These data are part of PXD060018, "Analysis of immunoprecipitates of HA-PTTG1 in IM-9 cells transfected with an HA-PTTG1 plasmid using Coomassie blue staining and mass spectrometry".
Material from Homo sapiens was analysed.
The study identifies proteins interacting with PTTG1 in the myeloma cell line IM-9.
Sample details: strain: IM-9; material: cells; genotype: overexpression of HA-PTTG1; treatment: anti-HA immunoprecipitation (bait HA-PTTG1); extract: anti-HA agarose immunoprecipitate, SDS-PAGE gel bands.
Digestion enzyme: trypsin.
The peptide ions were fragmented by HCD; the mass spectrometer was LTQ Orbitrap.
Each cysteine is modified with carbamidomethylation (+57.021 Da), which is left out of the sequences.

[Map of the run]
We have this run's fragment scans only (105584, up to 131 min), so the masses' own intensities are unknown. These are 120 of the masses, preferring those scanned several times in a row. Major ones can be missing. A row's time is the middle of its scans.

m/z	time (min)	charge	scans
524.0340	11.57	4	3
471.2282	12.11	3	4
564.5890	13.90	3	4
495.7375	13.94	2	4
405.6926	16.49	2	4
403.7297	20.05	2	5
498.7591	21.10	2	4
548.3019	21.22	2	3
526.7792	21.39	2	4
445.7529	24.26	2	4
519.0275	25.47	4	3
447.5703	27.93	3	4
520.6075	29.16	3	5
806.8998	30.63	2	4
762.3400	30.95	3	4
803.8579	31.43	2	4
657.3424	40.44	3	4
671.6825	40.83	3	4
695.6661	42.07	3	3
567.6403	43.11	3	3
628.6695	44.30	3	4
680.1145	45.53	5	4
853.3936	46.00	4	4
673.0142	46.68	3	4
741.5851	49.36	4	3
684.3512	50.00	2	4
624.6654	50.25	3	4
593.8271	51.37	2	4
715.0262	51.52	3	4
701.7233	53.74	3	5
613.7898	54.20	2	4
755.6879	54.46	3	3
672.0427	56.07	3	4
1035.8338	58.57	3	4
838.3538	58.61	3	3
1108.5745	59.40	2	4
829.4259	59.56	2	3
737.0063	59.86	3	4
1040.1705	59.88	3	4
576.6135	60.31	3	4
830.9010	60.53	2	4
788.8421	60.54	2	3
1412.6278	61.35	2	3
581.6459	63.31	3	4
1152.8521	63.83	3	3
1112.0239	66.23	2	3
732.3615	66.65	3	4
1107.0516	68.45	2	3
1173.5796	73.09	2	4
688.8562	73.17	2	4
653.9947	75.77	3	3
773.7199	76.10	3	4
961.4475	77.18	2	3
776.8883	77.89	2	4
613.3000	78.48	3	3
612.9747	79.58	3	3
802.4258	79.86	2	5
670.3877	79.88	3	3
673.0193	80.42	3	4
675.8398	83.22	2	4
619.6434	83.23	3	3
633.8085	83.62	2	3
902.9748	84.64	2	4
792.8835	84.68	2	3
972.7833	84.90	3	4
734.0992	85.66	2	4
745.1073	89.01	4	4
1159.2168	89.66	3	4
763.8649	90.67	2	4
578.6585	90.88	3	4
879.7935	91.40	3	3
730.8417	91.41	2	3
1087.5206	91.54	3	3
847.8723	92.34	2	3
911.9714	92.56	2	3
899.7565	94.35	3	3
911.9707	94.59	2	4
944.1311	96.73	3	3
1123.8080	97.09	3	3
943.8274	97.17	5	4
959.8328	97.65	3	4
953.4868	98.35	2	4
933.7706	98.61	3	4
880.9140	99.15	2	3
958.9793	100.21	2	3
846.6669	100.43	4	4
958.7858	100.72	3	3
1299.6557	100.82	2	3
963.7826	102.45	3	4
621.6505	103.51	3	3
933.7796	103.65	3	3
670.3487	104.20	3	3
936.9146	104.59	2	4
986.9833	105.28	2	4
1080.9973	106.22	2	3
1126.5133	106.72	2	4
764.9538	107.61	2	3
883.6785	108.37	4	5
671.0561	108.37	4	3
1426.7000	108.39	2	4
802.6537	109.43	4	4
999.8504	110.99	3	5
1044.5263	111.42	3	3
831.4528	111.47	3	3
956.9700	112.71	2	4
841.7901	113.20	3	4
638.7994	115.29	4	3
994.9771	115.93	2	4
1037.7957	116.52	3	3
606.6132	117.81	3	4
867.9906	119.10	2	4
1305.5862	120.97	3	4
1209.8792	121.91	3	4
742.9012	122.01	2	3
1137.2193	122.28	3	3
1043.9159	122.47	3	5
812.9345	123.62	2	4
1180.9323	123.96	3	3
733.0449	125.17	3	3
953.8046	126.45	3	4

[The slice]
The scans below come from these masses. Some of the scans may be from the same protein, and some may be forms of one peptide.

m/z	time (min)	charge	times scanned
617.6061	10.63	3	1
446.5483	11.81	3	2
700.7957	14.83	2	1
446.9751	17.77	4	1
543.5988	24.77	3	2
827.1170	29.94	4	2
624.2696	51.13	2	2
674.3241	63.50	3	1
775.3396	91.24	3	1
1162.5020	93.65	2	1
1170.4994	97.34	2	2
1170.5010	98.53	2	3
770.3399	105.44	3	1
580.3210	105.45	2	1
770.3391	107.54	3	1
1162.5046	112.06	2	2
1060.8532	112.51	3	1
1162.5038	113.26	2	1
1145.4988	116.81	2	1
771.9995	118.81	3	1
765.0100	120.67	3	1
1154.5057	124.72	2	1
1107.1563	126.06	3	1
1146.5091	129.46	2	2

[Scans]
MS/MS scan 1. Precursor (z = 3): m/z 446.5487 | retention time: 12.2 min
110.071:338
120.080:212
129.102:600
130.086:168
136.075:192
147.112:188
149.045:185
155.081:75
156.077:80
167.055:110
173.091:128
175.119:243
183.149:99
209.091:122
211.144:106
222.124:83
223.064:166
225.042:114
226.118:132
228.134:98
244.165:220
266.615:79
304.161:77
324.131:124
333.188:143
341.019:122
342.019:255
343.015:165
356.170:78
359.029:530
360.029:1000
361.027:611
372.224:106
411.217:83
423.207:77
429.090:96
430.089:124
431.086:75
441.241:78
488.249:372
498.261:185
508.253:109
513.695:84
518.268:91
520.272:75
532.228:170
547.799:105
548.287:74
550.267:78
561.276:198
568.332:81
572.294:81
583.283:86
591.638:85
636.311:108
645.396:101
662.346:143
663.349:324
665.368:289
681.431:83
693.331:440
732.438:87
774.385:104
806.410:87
Proposed peptide: AHADHIGQGFER
Reliability: very strong, 98%
Other contenders: none close
Source protein: Lysine-specific demethylase RSBN1L (RSBN1L, Q6PCB5)
Peak assignments:
110.07	immonium H
120.08	immonium F
175.12	y1
226.12	y3^2+
266.62	b5^2+
304.16	y2
508.25	y4
532.23	b5
636.31	y5
693.33	y6
806.41	y7

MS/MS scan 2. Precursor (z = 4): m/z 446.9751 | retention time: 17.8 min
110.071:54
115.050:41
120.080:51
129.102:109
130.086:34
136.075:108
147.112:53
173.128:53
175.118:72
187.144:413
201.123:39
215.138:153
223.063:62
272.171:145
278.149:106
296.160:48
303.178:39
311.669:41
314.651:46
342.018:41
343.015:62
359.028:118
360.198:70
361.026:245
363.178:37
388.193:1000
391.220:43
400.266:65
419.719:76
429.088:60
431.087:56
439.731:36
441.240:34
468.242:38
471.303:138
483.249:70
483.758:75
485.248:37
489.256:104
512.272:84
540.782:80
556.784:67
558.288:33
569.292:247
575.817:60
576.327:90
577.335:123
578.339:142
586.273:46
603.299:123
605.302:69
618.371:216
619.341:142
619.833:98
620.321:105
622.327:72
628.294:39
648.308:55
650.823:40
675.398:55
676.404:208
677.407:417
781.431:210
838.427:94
Proposed peptide: RSSGPYGGGGQYFAKPR
Reliability: very strong, 99%
Other contenders: none close
Source protein: Heterogeneous nuclear ribonucleoprotein A1 (HNRNPA1, P09651)
Peak assignments:
120.08	immonium F
136.08	immonium Y
175.12	y1
272.17	y2
303.18	a3
360.20	a4
388.19	b4
391.22	y6^2+
400.27	y3
471.30	y4
483.76	y8^2+
485.25	b5
512.27	y9^2+
540.78	y10^2+
569.29	y11^2+
618.37	y5
648.31	b6
650.82	y12^2+
781.43	y6

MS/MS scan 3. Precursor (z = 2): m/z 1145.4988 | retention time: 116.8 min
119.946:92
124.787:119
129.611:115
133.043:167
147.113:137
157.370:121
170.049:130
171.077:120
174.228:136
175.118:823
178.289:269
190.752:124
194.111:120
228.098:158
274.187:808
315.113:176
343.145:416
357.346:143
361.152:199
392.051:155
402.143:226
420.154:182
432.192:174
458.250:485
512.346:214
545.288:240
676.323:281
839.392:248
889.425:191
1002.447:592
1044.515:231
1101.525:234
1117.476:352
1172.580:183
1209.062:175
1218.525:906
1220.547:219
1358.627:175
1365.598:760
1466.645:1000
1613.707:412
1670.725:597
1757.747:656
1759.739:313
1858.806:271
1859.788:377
Proposed peptide: LSCATSGFTFTDYYMS(-18.01)W(+15.99)VR
Reliability: weak, 60%
Other contenders: LSCATSGFTFTDYYM(+15.99)S(-18.01)WVR - very weak, 25%
Positional isomers that this scan does not fully resolve.
Peak assignments, taking the likeliest candidate:
133.04	immonium C(cam)
175.12	y1
274.19	y2
343.15	b3-18
361.15	b3
420.15	internal SCAT
432.19	b4
458.25	y3-18
545.29	y4
676.32	y5
839.39	y6
1002.45	y7
1117.48	y8
1218.53	y9
1365.60	y10
1466.65	y11
1613.71	y12
1670.73	y13
1757.75	y14
1858.81	y15

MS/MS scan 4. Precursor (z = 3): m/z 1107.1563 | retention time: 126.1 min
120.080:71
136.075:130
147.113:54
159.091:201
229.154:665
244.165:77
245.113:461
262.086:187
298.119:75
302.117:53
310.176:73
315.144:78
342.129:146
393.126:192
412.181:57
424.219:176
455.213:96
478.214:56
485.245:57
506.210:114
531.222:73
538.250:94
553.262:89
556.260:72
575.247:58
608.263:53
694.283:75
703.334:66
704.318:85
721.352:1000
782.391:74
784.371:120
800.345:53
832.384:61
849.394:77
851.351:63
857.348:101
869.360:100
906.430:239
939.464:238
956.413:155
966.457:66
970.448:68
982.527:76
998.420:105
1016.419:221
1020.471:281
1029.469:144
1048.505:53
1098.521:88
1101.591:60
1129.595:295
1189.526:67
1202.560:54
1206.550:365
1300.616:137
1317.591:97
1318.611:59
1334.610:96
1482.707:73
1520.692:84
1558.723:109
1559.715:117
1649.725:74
Proposed peptide: TCMITDFFPEDITVEWQWNGQPAENYK
Reliability: very strong, 99%
Other contenders: none close
Peak assignments:
120.08	immonium F
136.08	immonium Y
147.11	y1
159.09	immonium W
262.09	b2
310.18	y2
315.14	internal WQ
342.13	internal PED
393.13	b3
412.18	internal PAEN
424.22	y3
455.21	internal PEDI
478.21	a4
506.21	b4
553.26	y4
556.26	internal PEDIT
575.25	internal PAENY
703.33	y6-18
704.32	y6-17
721.35	y6
832.38	y7-17
869.36	b7
906.43	y8
1016.42	b8
1020.47	y9
1189.53	y10-17
1206.55	y10
1317.59	y11-17
1334.61	y11
1520.69	y12
1649.73	y13

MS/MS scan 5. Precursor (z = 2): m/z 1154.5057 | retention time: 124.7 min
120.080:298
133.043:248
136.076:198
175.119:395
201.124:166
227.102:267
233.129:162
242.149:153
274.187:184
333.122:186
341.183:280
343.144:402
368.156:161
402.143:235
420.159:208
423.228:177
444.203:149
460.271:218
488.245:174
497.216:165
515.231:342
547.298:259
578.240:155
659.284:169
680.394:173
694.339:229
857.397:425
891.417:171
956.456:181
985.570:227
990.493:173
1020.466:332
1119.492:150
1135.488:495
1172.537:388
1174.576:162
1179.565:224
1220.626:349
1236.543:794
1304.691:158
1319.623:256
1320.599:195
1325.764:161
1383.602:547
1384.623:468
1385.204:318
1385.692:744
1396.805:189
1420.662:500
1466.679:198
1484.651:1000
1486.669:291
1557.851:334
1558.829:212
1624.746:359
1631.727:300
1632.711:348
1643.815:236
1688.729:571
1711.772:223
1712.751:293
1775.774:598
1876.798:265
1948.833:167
Proposed peptide: LSCATSGFTFTDYYM(+15.99)SWVR
Reliability: very strong, 99%
Other contenders: none close
Peak assignments:
120.08	immonium F
133.04	immonium C(cam)
136.08	immonium Y
175.12	y1
201.12	b2
274.19	y2
333.12	internal CAT
343.14	b3-18
460.27	y3
515.23	b5-18
547.30	y4
659.28	b7-18
694.34	y5
857.40	y6
956.46	y7-64
1020.47	y7
1135.49	y8
1172.54	y9-64
1236.54	y9
1383.60	y10
1420.66	y11-64
1484.65	y11
1624.75	y13-64
1631.73	y12
1688.73	y13
1711.77	y14-64
1775.77	y14
1876.80	y15

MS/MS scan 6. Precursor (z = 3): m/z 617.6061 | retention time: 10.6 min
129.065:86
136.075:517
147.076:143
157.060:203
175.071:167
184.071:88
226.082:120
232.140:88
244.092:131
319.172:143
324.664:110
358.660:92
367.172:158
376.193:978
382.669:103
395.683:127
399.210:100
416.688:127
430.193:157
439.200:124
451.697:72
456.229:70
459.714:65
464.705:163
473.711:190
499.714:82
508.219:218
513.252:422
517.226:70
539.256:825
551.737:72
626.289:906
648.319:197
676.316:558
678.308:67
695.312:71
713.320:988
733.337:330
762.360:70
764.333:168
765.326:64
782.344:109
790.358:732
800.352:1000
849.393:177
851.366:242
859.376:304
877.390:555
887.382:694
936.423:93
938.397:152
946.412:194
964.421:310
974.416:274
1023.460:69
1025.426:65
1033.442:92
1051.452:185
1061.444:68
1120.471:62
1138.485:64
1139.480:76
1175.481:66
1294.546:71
Proposed peptide: RNQGGYGGSSSSSSYGSGR
Reliability: very strong, 99%
Other contenders: none close
Source protein: Heterogeneous nuclear ribonucleoprotein A1 (HNRNPA1, P09651) (or a close relative)
Peak assignments:
136.08	immonium Y
147.08	internal SS-28
157.06	internal SS-18
175.07	internal SS
232.14	y2
319.17	y3
358.66	b7-17^2+
367.17	b7^2+
376.19	y4
395.68	b8^2+
399.21	b3
430.19	b9-18^2+
439.20	b9^2+
456.23	b4
473.71	b10-18^2+
513.25	b5
517.23	b11-18^2+
539.26	y5
626.29	y6
648.32	a6
676.32	b6
695.31	y7-18
713.32	y7
733.34	b7
762.36	a8
782.34	y8-18
790.36	b8
800.35	y8
849.39	a9
859.38	b9-18
877.39	b9
887.38	y9
936.42	a10
946.41	b10-18
964.42	b10
974.42	y10
1023.46	a11
1033.44	b11-18
1051.45	b11
1061.44	y11
1120.47	b12-18
1138.49	b12
1139.48	b12 isotope
1175.48	y13
1294.55	b14-18

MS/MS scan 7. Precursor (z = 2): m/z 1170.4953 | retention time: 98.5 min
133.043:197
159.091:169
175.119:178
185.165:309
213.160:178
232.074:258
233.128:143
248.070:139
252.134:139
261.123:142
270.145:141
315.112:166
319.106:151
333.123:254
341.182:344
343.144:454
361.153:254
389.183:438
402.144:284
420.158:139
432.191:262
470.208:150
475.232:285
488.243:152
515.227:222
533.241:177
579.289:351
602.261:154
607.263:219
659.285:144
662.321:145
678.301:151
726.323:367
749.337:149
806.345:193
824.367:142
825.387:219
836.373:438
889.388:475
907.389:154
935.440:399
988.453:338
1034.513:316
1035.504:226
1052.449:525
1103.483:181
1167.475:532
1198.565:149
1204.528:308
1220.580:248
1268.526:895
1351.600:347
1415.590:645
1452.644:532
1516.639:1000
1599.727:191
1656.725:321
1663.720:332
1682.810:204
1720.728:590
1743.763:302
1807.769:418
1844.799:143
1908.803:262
Compared with scan 5, this peptide measures about 31.98 Da heavier. The peaks in common include that scan's y1. Shifted by that mass: that scan's y4 to 579.29, y5 to 726.32, y6 to 889.39, y7 to 1052.45, y8 to 1167.48.
Proposed peptide: LSCATSGFTFTDYYM(+15.99)SW(+31.99)VR
Reliability: strong, 85%
Other contenders: another sequence or form - very weak, 15%
Peak assignments:
133.04	immonium C(cam)
159.09	immonium W
175.12	y1
232.07	internal CA
248.07	internal SC
315.11	internal CAT-18
319.11	internal SCA
333.12	internal CAT
343.14	b3-18
361.15	b3
420.16	internal SCAT
432.19	b4
475.23	y3-17
515.23	b5-18
533.24	b5
579.29	y4
602.26	b6-18
659.29	b7-18
662.32	y5-64
726.32	y5
806.35	b8-18
824.37	b8
825.39	y6-64
889.39	y6
907.39	b9-18
988.45	y7-64
1052.45	y7
1103.48	y8-64
1167.48	y8
1204.53	y9-64
1268.53	y9
1351.60	y10-64
1415.59	y10
1452.64	y11-64
1516.64	y11
1656.73	y13-64
1663.72	y12
1720.73	y13
1743.76	y14-64
1807.77	y14
1844.80	y15-64
1908.80	y15

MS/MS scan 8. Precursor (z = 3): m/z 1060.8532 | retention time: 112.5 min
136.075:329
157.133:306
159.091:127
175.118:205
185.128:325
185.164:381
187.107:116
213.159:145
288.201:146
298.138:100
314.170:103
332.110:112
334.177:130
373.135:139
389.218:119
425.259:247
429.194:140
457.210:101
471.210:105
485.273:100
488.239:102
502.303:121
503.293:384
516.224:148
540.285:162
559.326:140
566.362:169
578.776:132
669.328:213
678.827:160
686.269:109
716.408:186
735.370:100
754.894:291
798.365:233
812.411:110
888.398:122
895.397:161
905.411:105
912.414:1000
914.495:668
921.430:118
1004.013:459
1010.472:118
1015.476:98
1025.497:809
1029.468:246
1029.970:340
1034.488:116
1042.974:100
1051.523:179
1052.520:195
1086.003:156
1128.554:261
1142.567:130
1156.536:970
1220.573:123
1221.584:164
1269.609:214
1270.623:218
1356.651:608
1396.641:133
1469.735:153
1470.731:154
Proposed peptide: unassigned

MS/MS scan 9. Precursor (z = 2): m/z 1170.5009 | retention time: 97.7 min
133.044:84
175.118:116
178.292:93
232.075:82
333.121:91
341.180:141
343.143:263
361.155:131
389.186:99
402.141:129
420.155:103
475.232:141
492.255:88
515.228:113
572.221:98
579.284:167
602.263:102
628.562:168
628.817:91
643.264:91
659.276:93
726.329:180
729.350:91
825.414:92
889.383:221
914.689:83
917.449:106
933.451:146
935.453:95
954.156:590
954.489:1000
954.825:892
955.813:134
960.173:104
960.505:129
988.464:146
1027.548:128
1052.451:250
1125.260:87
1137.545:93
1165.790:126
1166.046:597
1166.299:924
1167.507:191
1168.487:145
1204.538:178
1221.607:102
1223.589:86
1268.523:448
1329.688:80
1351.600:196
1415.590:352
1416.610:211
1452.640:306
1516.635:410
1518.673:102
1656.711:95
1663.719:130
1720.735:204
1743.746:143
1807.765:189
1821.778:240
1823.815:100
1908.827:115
The same precursor as scan 7. The peaks in common include scan 7's y7, y9, y10, y11, y12, y13, y14 and y15.
Proposed peptide: LSCATSGFTFTDYYM(+15.99)SW(+31.99)VR
Reliability: strong, 90%
Other contenders: none close
Peak assignments:
133.04	immonium C(cam)
175.12	y1
333.12	internal CAT
343.14	b3-18
361.16	b3
420.16	internal SCAT
475.23	y3-17
492.26	y3
515.23	b5-18
579.28	y4
602.26	b6-18
659.28	b7-18
726.33	y5
889.38	y6
1052.45	y7
1268.52	y9
1351.60	y10-64
1415.59	y10
1452.64	y11-64
1516.64	y11
1663.72	y12
1720.74	y13
1807.77	y14
1908.83	y15

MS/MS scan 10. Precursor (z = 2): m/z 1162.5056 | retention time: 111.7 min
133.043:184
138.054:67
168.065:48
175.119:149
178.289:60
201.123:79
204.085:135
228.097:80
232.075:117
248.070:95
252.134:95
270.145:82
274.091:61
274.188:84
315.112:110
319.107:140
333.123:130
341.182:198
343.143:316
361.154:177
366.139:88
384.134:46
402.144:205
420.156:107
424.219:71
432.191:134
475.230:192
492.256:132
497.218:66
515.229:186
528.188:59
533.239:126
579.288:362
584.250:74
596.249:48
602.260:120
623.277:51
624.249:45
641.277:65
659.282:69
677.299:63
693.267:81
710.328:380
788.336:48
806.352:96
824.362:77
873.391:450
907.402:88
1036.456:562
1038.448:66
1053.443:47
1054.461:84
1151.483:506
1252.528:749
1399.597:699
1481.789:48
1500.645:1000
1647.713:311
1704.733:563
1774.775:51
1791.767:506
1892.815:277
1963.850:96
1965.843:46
Compared with scan 7, this peptide measures about 15.98 Da lighter. The peaks in common include that scan's b3, b4, b5, b8, y1 and y4. Moved by the same mass: that scan's y5 to 710.33, y6 to 873.39, y7 to 1036.46, y8 to 1151.48, y9 to 1252.53.
Proposed peptide: LSCATSGFTFTDYYMSW(+31.99)VR
Reliability: strong, 90%
Other contenders: none close
Peak assignments:
133.04	immonium C(cam)
175.12	y1
201.12	b2
232.08	internal CA
248.07	internal SC
274.19	y2
315.11	internal CAT-18
319.11	internal SCA
333.12	internal CAT
343.14	b3-18
361.15	b3
420.16	internal SCAT
432.19	b4
475.23	y3-17
492.26	y3
515.23	b5-18
533.24	b5
579.29	y4
602.26	b6-18
659.28	b7-18
677.30	b7
710.33	y5
806.35	b8-18
824.36	b8
873.39	y6
907.40	b9-18
1036.46	y7
1053.44	y17-18^2+
1054.46	b10-18
1151.48	y8
1252.53	y9
1399.60	y10
1500.65	y11
1647.71	y12
1704.73	y13
1791.77	y14
1892.82	y15
1963.85	y16

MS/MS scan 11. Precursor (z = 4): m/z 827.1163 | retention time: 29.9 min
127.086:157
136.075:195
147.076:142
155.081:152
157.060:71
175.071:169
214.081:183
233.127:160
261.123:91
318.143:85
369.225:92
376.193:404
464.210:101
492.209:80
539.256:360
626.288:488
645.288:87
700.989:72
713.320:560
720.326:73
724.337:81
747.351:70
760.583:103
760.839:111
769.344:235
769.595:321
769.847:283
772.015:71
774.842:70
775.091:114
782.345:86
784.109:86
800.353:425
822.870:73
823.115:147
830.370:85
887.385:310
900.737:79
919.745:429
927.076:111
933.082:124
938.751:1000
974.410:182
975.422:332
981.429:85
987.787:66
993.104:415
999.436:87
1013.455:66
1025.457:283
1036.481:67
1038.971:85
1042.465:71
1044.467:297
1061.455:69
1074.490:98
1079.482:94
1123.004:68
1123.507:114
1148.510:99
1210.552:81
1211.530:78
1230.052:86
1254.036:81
Against scan 6, this peptide measures about 1454.64 Da heavier. Recurring here: that scan's y4, y5, y6, y7, y8, y9, y10 and y11. Shifted by that mass, divided by the ion's charge: scan 6's b8^2+ to 1123.00 (b23^2+ here).
Proposed peptide: SSGPYGGGGQYFAKPRN(+0.98)QGGYGGSSSSSSYGSGR
Reliability: moderate, 65%
Other contenders: SSGPYGGGGQYFAKPRNQ(+0.98)GGYGGSSSSSSYGSGR - very weak, 20%; another sequence or form - very weak, 15%
Positional isomers that this scan does not fully resolve.
Source protein: Heterogeneous nuclear ribonucleoprotein A1 (HNRNPA1, P09651)
Peak assignments, taking the likeliest candidate:
127.09	internal GP-28
136.08	immonium Y
147.08	a2
155.08	internal GP
157.06	b2-18
175.07	b2
214.08	b3-18
261.12	y5-18^2+
318.14	internal GPY
376.19	y4
464.21	a5
492.21	b5
539.26	y5
626.29	y6
713.32	y7
769.34	y31^4+
769.60	y31^4+ isotope
769.85	y31^4+ 2nd isotope
782.35	y8-18
800.35	y8
887.39	y9
900.74	y27^3+
919.75	y28^3+
938.75	y29^3+
974.41	y10
993.10	y30^3+
1038.97	y21^2+
1061.46	y11
1074.49	y22^2+
1123.00	b23^2+
1123.51	b23^2+ isotope

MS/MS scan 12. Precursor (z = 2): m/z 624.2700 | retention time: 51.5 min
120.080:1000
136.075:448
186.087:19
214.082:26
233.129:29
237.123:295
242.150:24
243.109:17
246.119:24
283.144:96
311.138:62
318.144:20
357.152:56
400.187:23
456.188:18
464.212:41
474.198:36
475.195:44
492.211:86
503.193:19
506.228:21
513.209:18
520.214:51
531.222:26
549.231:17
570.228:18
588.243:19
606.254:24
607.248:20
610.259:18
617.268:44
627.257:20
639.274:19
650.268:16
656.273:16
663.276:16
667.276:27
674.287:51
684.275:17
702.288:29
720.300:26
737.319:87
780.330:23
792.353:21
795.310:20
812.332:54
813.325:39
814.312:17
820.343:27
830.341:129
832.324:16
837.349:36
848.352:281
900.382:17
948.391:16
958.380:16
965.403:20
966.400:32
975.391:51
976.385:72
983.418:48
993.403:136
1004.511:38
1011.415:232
Proposed peptide: SSGPYGGGGQYFA
Reliability: very strong, 99%
Other contenders: none close
Source protein: Heterogeneous nuclear ribonucleoprotein A1 (HNRNPA1, P09651) (or a close relative)
Peak assignments:
120.08	immonium F
136.08	immonium Y
186.09	internal GQ
214.08	b3-18
237.12	y2
243.11	internal GGQ
311.14	b4-18
318.14	internal GPY
400.19	y3
464.21	a5
474.20	b5-18
492.21	b5
531.22	b6-18
549.23	b6
588.24	b7-18
606.25	b7
663.28	b8
702.29	b9-18
720.30	b9
830.34	b10-18
848.35	b10
983.42	a11
993.40	b11-18
1011.42	b11

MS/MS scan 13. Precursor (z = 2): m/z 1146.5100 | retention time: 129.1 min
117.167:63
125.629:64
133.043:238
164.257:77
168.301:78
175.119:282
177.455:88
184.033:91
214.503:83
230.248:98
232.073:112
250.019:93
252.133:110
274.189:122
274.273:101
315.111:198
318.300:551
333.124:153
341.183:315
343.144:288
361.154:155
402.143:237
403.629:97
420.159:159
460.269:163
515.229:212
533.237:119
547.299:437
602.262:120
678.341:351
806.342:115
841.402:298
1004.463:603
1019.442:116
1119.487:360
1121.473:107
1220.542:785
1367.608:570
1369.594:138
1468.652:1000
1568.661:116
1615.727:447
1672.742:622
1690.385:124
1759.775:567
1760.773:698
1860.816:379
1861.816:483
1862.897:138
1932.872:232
Against scan 5, this peptide measures about 15.99 Da lighter. Shared peaks include that scan's y1, y2, y3 and y4. Moved by the same mass: scan 5's y5 to 678.34, y6 to 841.40, y7 to 1004.46, y8 to 1119.49, y9 to 1220.54.
Proposed peptide: LSCATSGFTFTDYYMSWVR
Reliability: very strong, 99%
Other contenders: none close
Peak assignments:
133.04	immonium C(cam)
175.12	y1
232.07	internal CA
274.19	y2
315.11	internal CAT-18
333.12	internal CAT
343.14	b3-18
361.15	b3
460.27	y3
515.23	b5-18
533.24	b5
547.30	y4
602.26	b6-18
678.34	y5
806.34	b8-18
841.40	y6
1004.46	y7
1119.49	y8
1220.54	y9
1367.61	y10
1468.65	y11
1615.73	y12
1672.74	y13
1759.78	y14
1760.77	y14 isotope
1860.82	y15
1861.82	y15 isotope

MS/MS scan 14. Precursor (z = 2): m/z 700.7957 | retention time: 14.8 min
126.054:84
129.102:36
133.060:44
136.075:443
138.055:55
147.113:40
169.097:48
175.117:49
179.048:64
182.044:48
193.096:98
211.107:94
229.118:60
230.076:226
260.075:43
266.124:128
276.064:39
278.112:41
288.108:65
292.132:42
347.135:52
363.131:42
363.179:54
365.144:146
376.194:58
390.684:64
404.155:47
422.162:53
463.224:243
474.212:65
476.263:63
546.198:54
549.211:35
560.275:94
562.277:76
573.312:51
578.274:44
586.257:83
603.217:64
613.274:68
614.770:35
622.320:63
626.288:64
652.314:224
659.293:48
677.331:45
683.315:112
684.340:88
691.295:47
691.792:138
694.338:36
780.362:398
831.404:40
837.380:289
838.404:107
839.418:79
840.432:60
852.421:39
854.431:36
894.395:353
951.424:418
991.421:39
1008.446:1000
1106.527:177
Proposed peptide: DGGYGGGGPGYSGGSR
Reliability: very strong, 99%
Other contenders: none close
Source protein: Heterogeneous nuclear ribonucleoprotein A1 (HNRNPA1, P09651)
Peak assignments:
136.08	immonium Y
175.12	y1
230.08	b3
278.11	internal GGY
365.14	internal GYSG
376.19	y4
390.68	y8^2+
463.22	y5
546.20	b7-18
586.26	y13^2+
603.22	b8-18
614.77	y14^2+
626.29	y6
683.32	y7
691.79	prec-18^2+
780.36	y8
837.38	y9
894.40	y10
951.42	y11
991.42	y12-17
1008.45	y12

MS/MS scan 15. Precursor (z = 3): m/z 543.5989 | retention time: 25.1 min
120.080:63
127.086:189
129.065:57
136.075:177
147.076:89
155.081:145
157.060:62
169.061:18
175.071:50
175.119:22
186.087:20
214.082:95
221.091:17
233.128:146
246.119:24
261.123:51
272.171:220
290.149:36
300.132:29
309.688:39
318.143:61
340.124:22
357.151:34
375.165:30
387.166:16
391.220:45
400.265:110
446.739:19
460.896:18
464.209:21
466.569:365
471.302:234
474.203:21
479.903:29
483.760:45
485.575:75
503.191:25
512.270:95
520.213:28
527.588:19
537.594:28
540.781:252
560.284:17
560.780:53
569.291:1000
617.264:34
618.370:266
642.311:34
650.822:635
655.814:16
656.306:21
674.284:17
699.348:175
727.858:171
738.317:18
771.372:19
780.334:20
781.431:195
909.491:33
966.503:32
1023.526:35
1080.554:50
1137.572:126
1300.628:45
Against scan 2, the neutral mass is about 156.10 Da lighter. The peaks in common include scan 2's y5, y6, y6^2+, y8^2+, y9^2+, y10^2+, y11^2+ and y12^2+.
Proposed peptide: SSGPYGGGGQYFAKPR
Reliability: very strong, 99%
Other contenders: none close
Source protein: Heterogeneous nuclear ribonucleoprotein A1 (HNRNPA1, P09651)
Peak assignments:
120.08	immonium F
127.09	internal GP-28
136.08	immonium Y
147.08	a2
155.08	internal GP
157.06	b2-18
175.07	b2
175.12	y1
186.09	internal GQ
214.08	b3-18
221.09	internal YG
233.13	internal PY-28
261.12	internal PY
272.17	y2
300.13	internal GGGQ
309.69	y5^2+
318.14	internal GPY
375.17	internal GPYG
391.22	y6^2+
400.27	y3
446.74	y7-17^2+
466.57	y13^3+
471.30	y4
483.76	y8^2+
485.58	y14^3+
512.27	y9^2+
537.59	prec-18^3+
540.78	y10^2+
560.78	y11-17^2+
569.29	y11^2+
618.37	y5
642.31	y12-17^2+
650.82	y12^2+
699.35	y13^2+
727.86	y14^2+
771.37	y15^2+
781.43	y6
909.49	y7
966.50	y8
1023.53	y9
1080.55	y10
1137.57	y11
1300.63	y12

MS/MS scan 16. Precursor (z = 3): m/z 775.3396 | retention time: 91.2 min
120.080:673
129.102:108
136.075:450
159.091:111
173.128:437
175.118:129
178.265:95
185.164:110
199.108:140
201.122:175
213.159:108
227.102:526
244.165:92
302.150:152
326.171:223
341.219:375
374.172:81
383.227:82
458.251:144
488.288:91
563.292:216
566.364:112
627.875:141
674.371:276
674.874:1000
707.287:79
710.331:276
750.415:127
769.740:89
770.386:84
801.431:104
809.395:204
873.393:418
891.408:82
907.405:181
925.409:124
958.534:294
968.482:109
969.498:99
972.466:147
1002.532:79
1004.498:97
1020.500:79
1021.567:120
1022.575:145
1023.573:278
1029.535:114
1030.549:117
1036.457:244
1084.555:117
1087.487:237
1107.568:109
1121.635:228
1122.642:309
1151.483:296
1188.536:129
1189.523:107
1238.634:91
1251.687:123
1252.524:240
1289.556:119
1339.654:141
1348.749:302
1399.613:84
Compared with scan 5, this peptide measures about 16.00 Da heavier. Shared peaks include scan 5's b2 and y1. Moved by the same mass: scan 5's y4 to 563.29, y5 to 710.33, y6 to 873.39, y7 to 1036.46, y8 to 1151.48.
Proposed peptide: LSCATSGFTFTDYYM(+15.99)SW(+15.99)VR
Reliability: moderate, 70%
Other contenders: another sequence or form - very weak, 30%
Peak assignments:
120.08	immonium F
136.08	immonium Y
159.09	immonium W
173.13	a2
175.12	y1
201.12	b2
458.25	y3-18
563.29	y4
710.33	y5
809.40	y6-64
873.39	y6
907.41	b9-18
925.41	b9
1036.46	y7
1087.49	y8-64
1151.48	y8
1188.54	y9-64
1252.52	y9
1399.61	y10

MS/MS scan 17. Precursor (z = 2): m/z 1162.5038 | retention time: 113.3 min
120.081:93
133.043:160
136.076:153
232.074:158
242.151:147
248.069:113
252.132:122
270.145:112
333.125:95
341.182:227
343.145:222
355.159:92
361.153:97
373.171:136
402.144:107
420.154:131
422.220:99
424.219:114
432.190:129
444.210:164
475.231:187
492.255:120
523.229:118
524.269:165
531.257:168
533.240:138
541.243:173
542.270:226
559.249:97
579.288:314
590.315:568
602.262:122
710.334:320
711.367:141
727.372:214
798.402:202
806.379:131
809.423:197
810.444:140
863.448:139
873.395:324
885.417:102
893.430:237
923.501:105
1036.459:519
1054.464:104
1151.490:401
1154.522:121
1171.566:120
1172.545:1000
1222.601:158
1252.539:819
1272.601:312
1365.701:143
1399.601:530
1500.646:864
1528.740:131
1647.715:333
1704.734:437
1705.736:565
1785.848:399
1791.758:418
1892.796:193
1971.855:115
Same precursor as scan 10, but 2 min later. The peaks in common include that scan's y8, y9, y10, y11, y12, y13, y14 and y15.
Proposed peptide: LSCATSGFTFTDYYMSW(+31.99)VR
Reliability: strong, 85%
Other contenders: another sequence or form - very weak, 15%
Peak assignments:
120.08	immonium F
133.04	immonium C(cam)
136.08	immonium Y
232.07	internal CA
248.07	internal SC
333.13	internal CAT
343.15	b3-18
361.15	b3
420.15	internal SCAT
432.19	b4
475.23	y3-17
492.26	y3
533.24	b5
579.29	y4
602.26	b6-18
710.33	y5
873.40	y6
1036.46	y7
1054.46	b10-18
1151.49	y8
1252.54	y9
1399.60	y10
1500.65	y11
1647.72	y12
1704.73	y13
1705.74	y13 isotope
1791.76	y14
1892.80	y15

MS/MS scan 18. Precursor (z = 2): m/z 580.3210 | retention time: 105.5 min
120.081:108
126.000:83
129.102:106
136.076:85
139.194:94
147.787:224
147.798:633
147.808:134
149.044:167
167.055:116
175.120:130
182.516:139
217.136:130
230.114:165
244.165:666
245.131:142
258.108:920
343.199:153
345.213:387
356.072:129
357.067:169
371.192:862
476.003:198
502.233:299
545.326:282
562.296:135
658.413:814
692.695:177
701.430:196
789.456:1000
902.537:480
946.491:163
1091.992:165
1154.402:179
Proposed peptide: (+43.01)-DVLMISLTPK
Reliability: strong, 85%
Other contenders: another sequence or form - very weak, 15%
Peak assignments:
129.10	y1-18
217.14	internal LM-28
230.11	a2
244.17	y2
245.13	internal LM
258.11	b2
343.20	a3
345.21	y3
371.19	b3
502.23	b4
545.33	y5
658.41	y6
789.46	y7
902.54	y8

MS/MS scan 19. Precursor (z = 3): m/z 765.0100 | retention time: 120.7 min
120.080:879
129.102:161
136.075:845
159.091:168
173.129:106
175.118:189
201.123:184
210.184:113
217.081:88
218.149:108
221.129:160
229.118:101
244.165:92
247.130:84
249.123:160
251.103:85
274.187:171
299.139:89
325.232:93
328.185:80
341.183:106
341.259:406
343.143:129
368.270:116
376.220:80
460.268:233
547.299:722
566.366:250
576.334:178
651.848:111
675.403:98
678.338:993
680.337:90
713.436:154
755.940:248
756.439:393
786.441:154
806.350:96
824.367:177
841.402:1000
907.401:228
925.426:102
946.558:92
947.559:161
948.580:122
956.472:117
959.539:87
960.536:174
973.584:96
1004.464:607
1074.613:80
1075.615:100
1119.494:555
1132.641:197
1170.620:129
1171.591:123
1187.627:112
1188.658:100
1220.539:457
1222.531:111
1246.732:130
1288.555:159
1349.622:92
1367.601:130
Proposed peptide: LSCATSGFTFTDYYMSWVR selected as M+1
Reliability: very strong, 99%
Other contenders: none close
Peak assignments:
120.08	immonium F
136.08	immonium Y
159.09	immonium W
173.13	a2
175.12	y1
201.12	b2
217.08	internal TD
221.13	internal FT-28
249.12	internal FT
274.19	y2
343.14	b3-18
460.27	y3
547.30	y4
678.34	y5
806.35	b8-18
824.37	b8
841.40	y6
907.40	b9-18
1004.46	y7
1119.49	y8
1220.54	y9
1288.56	b12
1367.60	y10

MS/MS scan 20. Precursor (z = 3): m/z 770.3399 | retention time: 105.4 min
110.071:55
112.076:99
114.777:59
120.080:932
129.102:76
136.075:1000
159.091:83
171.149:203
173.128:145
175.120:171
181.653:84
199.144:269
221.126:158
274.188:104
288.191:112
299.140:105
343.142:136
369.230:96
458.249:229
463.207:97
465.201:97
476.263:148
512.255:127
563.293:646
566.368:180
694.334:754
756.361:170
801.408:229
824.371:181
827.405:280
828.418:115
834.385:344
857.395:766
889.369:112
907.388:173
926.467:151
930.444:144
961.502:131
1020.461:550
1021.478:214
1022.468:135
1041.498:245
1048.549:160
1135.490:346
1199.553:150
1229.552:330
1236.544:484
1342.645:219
Proposed peptide: LSCATSGFTFTDYYMSW(+15.99)VR selected as M+1
Reliability: very strong, 99%
Other contenders: none close
Peak assignments:
120.08	immonium F
136.08	immonium Y
159.09	immonium W
173.13	a2
175.12	y1
274.19	y2
343.14	b3-18
458.25	y3-18
465.20	internal TFTD
476.26	y3
563.29	y4
694.33	y5
824.37	b8
857.40	y6
907.39	b9-18
1020.46	y7
1135.49	y8
1236.54	y9

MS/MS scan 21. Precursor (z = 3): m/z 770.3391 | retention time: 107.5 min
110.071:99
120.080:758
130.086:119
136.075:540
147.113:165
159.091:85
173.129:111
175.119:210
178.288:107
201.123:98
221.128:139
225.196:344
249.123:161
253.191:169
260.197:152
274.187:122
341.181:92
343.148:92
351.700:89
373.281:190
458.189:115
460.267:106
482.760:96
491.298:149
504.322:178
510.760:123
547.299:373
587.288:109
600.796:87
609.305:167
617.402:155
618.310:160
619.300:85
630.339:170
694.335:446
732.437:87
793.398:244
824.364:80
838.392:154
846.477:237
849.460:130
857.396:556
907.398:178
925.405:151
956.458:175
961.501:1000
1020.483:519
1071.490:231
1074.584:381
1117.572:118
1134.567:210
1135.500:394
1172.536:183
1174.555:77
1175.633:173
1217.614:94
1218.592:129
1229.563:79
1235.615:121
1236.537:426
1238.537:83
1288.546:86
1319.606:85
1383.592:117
Proposed peptide: LSCATSGFTFTDYYM(+15.99)SWVR selected as M+1
Reliability: very strong, 99%
Other contenders: none close
Peak assignments:
120.08	immonium F
136.08	immonium Y
159.09	immonium W
173.13	a2
175.12	y1
201.12	b2
274.19	y2
343.15	b3-18
460.27	y3
547.30	y4
630.34	y5-64
694.34	y5
793.40	y6-64
824.36	b8
857.40	y6
907.40	b9-18
925.41	b9
956.46	y7-64
1071.49	y8-64
1135.50	y8
1172.54	y9-64
1236.54	y9
1288.55	b12
1319.61	y10-64
1383.59	y10

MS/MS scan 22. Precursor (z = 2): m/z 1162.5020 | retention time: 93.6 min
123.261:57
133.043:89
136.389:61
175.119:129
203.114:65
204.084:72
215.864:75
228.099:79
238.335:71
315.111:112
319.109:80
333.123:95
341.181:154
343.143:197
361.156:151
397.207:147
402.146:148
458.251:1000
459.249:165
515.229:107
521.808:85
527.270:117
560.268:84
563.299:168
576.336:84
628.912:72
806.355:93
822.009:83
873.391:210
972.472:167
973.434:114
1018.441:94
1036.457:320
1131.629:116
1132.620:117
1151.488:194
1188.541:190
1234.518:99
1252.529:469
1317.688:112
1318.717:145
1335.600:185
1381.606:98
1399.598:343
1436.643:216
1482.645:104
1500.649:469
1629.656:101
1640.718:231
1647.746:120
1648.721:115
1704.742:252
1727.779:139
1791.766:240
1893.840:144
Compared with scan 5, this peptide measures about 15.99 Da heavier. Recurring here: that scan's y1. Shifted by that mass: scan 5's y4 to 563.30, y6 to 873.39, y7 to 1036.46, y8 to 1151.49, y9 to 1252.53.
Proposed peptide: LSCATSGFTFTDYYM(+15.99)SW(+15.99)VR
Reliability: moderate, 70%
Other contenders: another sequence or form - very weak, 30%
Peak assignments:
133.04	immonium C(cam)
175.12	y1
315.11	internal CAT-18
319.11	internal SCA
333.12	internal CAT
343.14	b3-18
361.16	b3
458.25	y3-18
515.23	b5-18
563.30	y4
806.36	b8-18
873.39	y6
973.43	y16-18^2+
1018.44	y7-18
1036.46	y7
1151.49	y8
1188.54	y9-64
1234.52	y9-18
1252.53	y9
1335.60	y10-64
1381.61	y10-18
1399.60	y10
1436.64	y11-64
1482.65	y11-18
1500.65	y11
1647.75	y12
1704.74	y13
1727.78	y14-64
1791.77	y14

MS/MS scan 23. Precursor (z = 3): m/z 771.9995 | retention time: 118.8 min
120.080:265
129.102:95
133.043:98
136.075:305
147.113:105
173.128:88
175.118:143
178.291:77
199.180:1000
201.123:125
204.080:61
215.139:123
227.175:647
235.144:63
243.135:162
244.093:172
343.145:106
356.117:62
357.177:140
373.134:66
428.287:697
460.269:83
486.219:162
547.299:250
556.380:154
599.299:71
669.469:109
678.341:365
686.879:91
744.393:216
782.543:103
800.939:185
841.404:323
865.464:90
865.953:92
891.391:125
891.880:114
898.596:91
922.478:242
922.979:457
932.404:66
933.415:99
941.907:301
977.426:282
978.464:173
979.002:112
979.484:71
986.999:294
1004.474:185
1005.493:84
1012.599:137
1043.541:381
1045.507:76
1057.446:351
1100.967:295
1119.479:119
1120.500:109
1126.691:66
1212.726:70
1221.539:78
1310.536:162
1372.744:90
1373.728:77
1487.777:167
Against scan 13, this peptide measures about 21.97 Da heavier. The peaks in common include scan 13's y1, y3, y4, y5, y6 and y7.
Proposed peptide: LSCATSGFTFTDYYMSWVR + a sodium ion in place of a proton (+21.982 Da) (site open)
Reliability: strong, 90%
Other contenders: none close
Peak assignments:
120.08	immonium F
133.04	immonium C(cam)
136.08	immonium Y
173.13	a2
175.12	y1
201.12	b2
343.15	b3-18
460.27	y3
547.30	y4
678.34	y5
841.40	y6
891.39	y14^2+
941.91	y15^2+
977.43	y16^2+
1004.47	y7
1057.45	y17^2+
1100.97	y18^2+
1310.54	b12

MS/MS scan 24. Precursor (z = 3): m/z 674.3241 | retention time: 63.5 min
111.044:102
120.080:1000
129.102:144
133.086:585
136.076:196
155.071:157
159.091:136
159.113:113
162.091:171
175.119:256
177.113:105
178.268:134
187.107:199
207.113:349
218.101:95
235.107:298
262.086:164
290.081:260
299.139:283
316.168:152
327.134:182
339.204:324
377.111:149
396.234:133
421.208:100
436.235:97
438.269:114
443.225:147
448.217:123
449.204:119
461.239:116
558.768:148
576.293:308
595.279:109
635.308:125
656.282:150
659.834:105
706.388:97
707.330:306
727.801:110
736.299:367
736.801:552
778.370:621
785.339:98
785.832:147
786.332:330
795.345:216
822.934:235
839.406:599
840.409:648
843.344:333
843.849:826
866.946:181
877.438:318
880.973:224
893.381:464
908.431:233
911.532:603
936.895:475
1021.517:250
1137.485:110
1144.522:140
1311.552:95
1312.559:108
Proposed peptide: CESPLSDKNLVAMGCLAR
Reliability: strong, 90%
Other contenders: none close
Peak assignments:
175.12	y1
262.09	a2
290.08	b2
377.11	b3
576.29	y5
707.33	y6
778.37	y7
822.93	y15^2+
877.44	y8
1144.52	b10

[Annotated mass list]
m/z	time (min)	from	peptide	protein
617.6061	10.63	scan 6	RNQGGYGGSSSSSSYGSGR	HNRNPA1 (or a close relative)
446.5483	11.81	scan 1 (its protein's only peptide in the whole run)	AHADHIGQGFER	RSBN1L (rests on one peptide)
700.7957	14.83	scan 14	DGGYGGGGPGYSGGSR	HNRNPA1
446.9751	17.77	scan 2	RSSGPYGGGGQYFAKPR	HNRNPA1
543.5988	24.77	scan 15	SSGPYGGGGQYFAKPR	HNRNPA1
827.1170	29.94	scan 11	SSGPYGGGGQYFAKPRN(+0.98)QGGYGGSSSSSSYGSGR (site uncertain)	HNRNPA1
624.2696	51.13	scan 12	SSGPYGGGGQYFA	HNRNPA1 (or a close relative)
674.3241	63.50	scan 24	CESPLSDKNLVAMGCLAR	-
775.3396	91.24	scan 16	LSCATSGFTFTDYYM(+15.99)SW(+15.99)VR (uncertain)	-
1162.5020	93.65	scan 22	LSCATSGFTFTDYYM(+15.99)SW(+15.99)VR (uncertain)	-
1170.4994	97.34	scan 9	LSCATSGFTFTDYYM(+15.99)SW(+31.99)VR	-
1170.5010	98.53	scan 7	LSCATSGFTFTDYYM(+15.99)SW(+31.99)VR	-
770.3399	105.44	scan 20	LSCATSGFTFTDYYMSW(+15.99)VR selected as M+1	-
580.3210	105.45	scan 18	(+43.01)-DVLMISLTPK	-
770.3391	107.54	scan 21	LSCATSGFTFTDYYM(+15.99)SWVR selected as M+1	-
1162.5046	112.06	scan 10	LSCATSGFTFTDYYMSW(+31.99)VR	-
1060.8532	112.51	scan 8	unknown	-
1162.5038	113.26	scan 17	LSCATSGFTFTDYYMSW(+31.99)VR	-
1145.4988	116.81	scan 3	LSCATSGFTFTDYYMS(-18.01)W(+15.99)VR (site uncertain)	-
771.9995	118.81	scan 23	LSCATSGFTFTDYYMSWVR plus a sodium ion in place of a proton (+21.982 Da), site not determined	-
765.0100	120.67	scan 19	LSCATSGFTFTDYYMSWVR selected as M+1	-
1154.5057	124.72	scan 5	LSCATSGFTFTDYYM(+15.99)SWVR	-
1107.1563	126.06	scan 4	TCMITDFFPEDITVEWQWNGQPAENYK	-
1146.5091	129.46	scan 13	LSCATSGFTFTDYYMSWVR	-

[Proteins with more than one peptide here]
- Scans 2, 6, 11, 12, 14 and 15: 6 peptides of Heterogeneous nuclear ribonucleoprotein A1 (HNRNPA1, P09651). These scans cover residues 250-265 and 336-370 of its 372 residues. 2 of the peptides could also come from a close relative.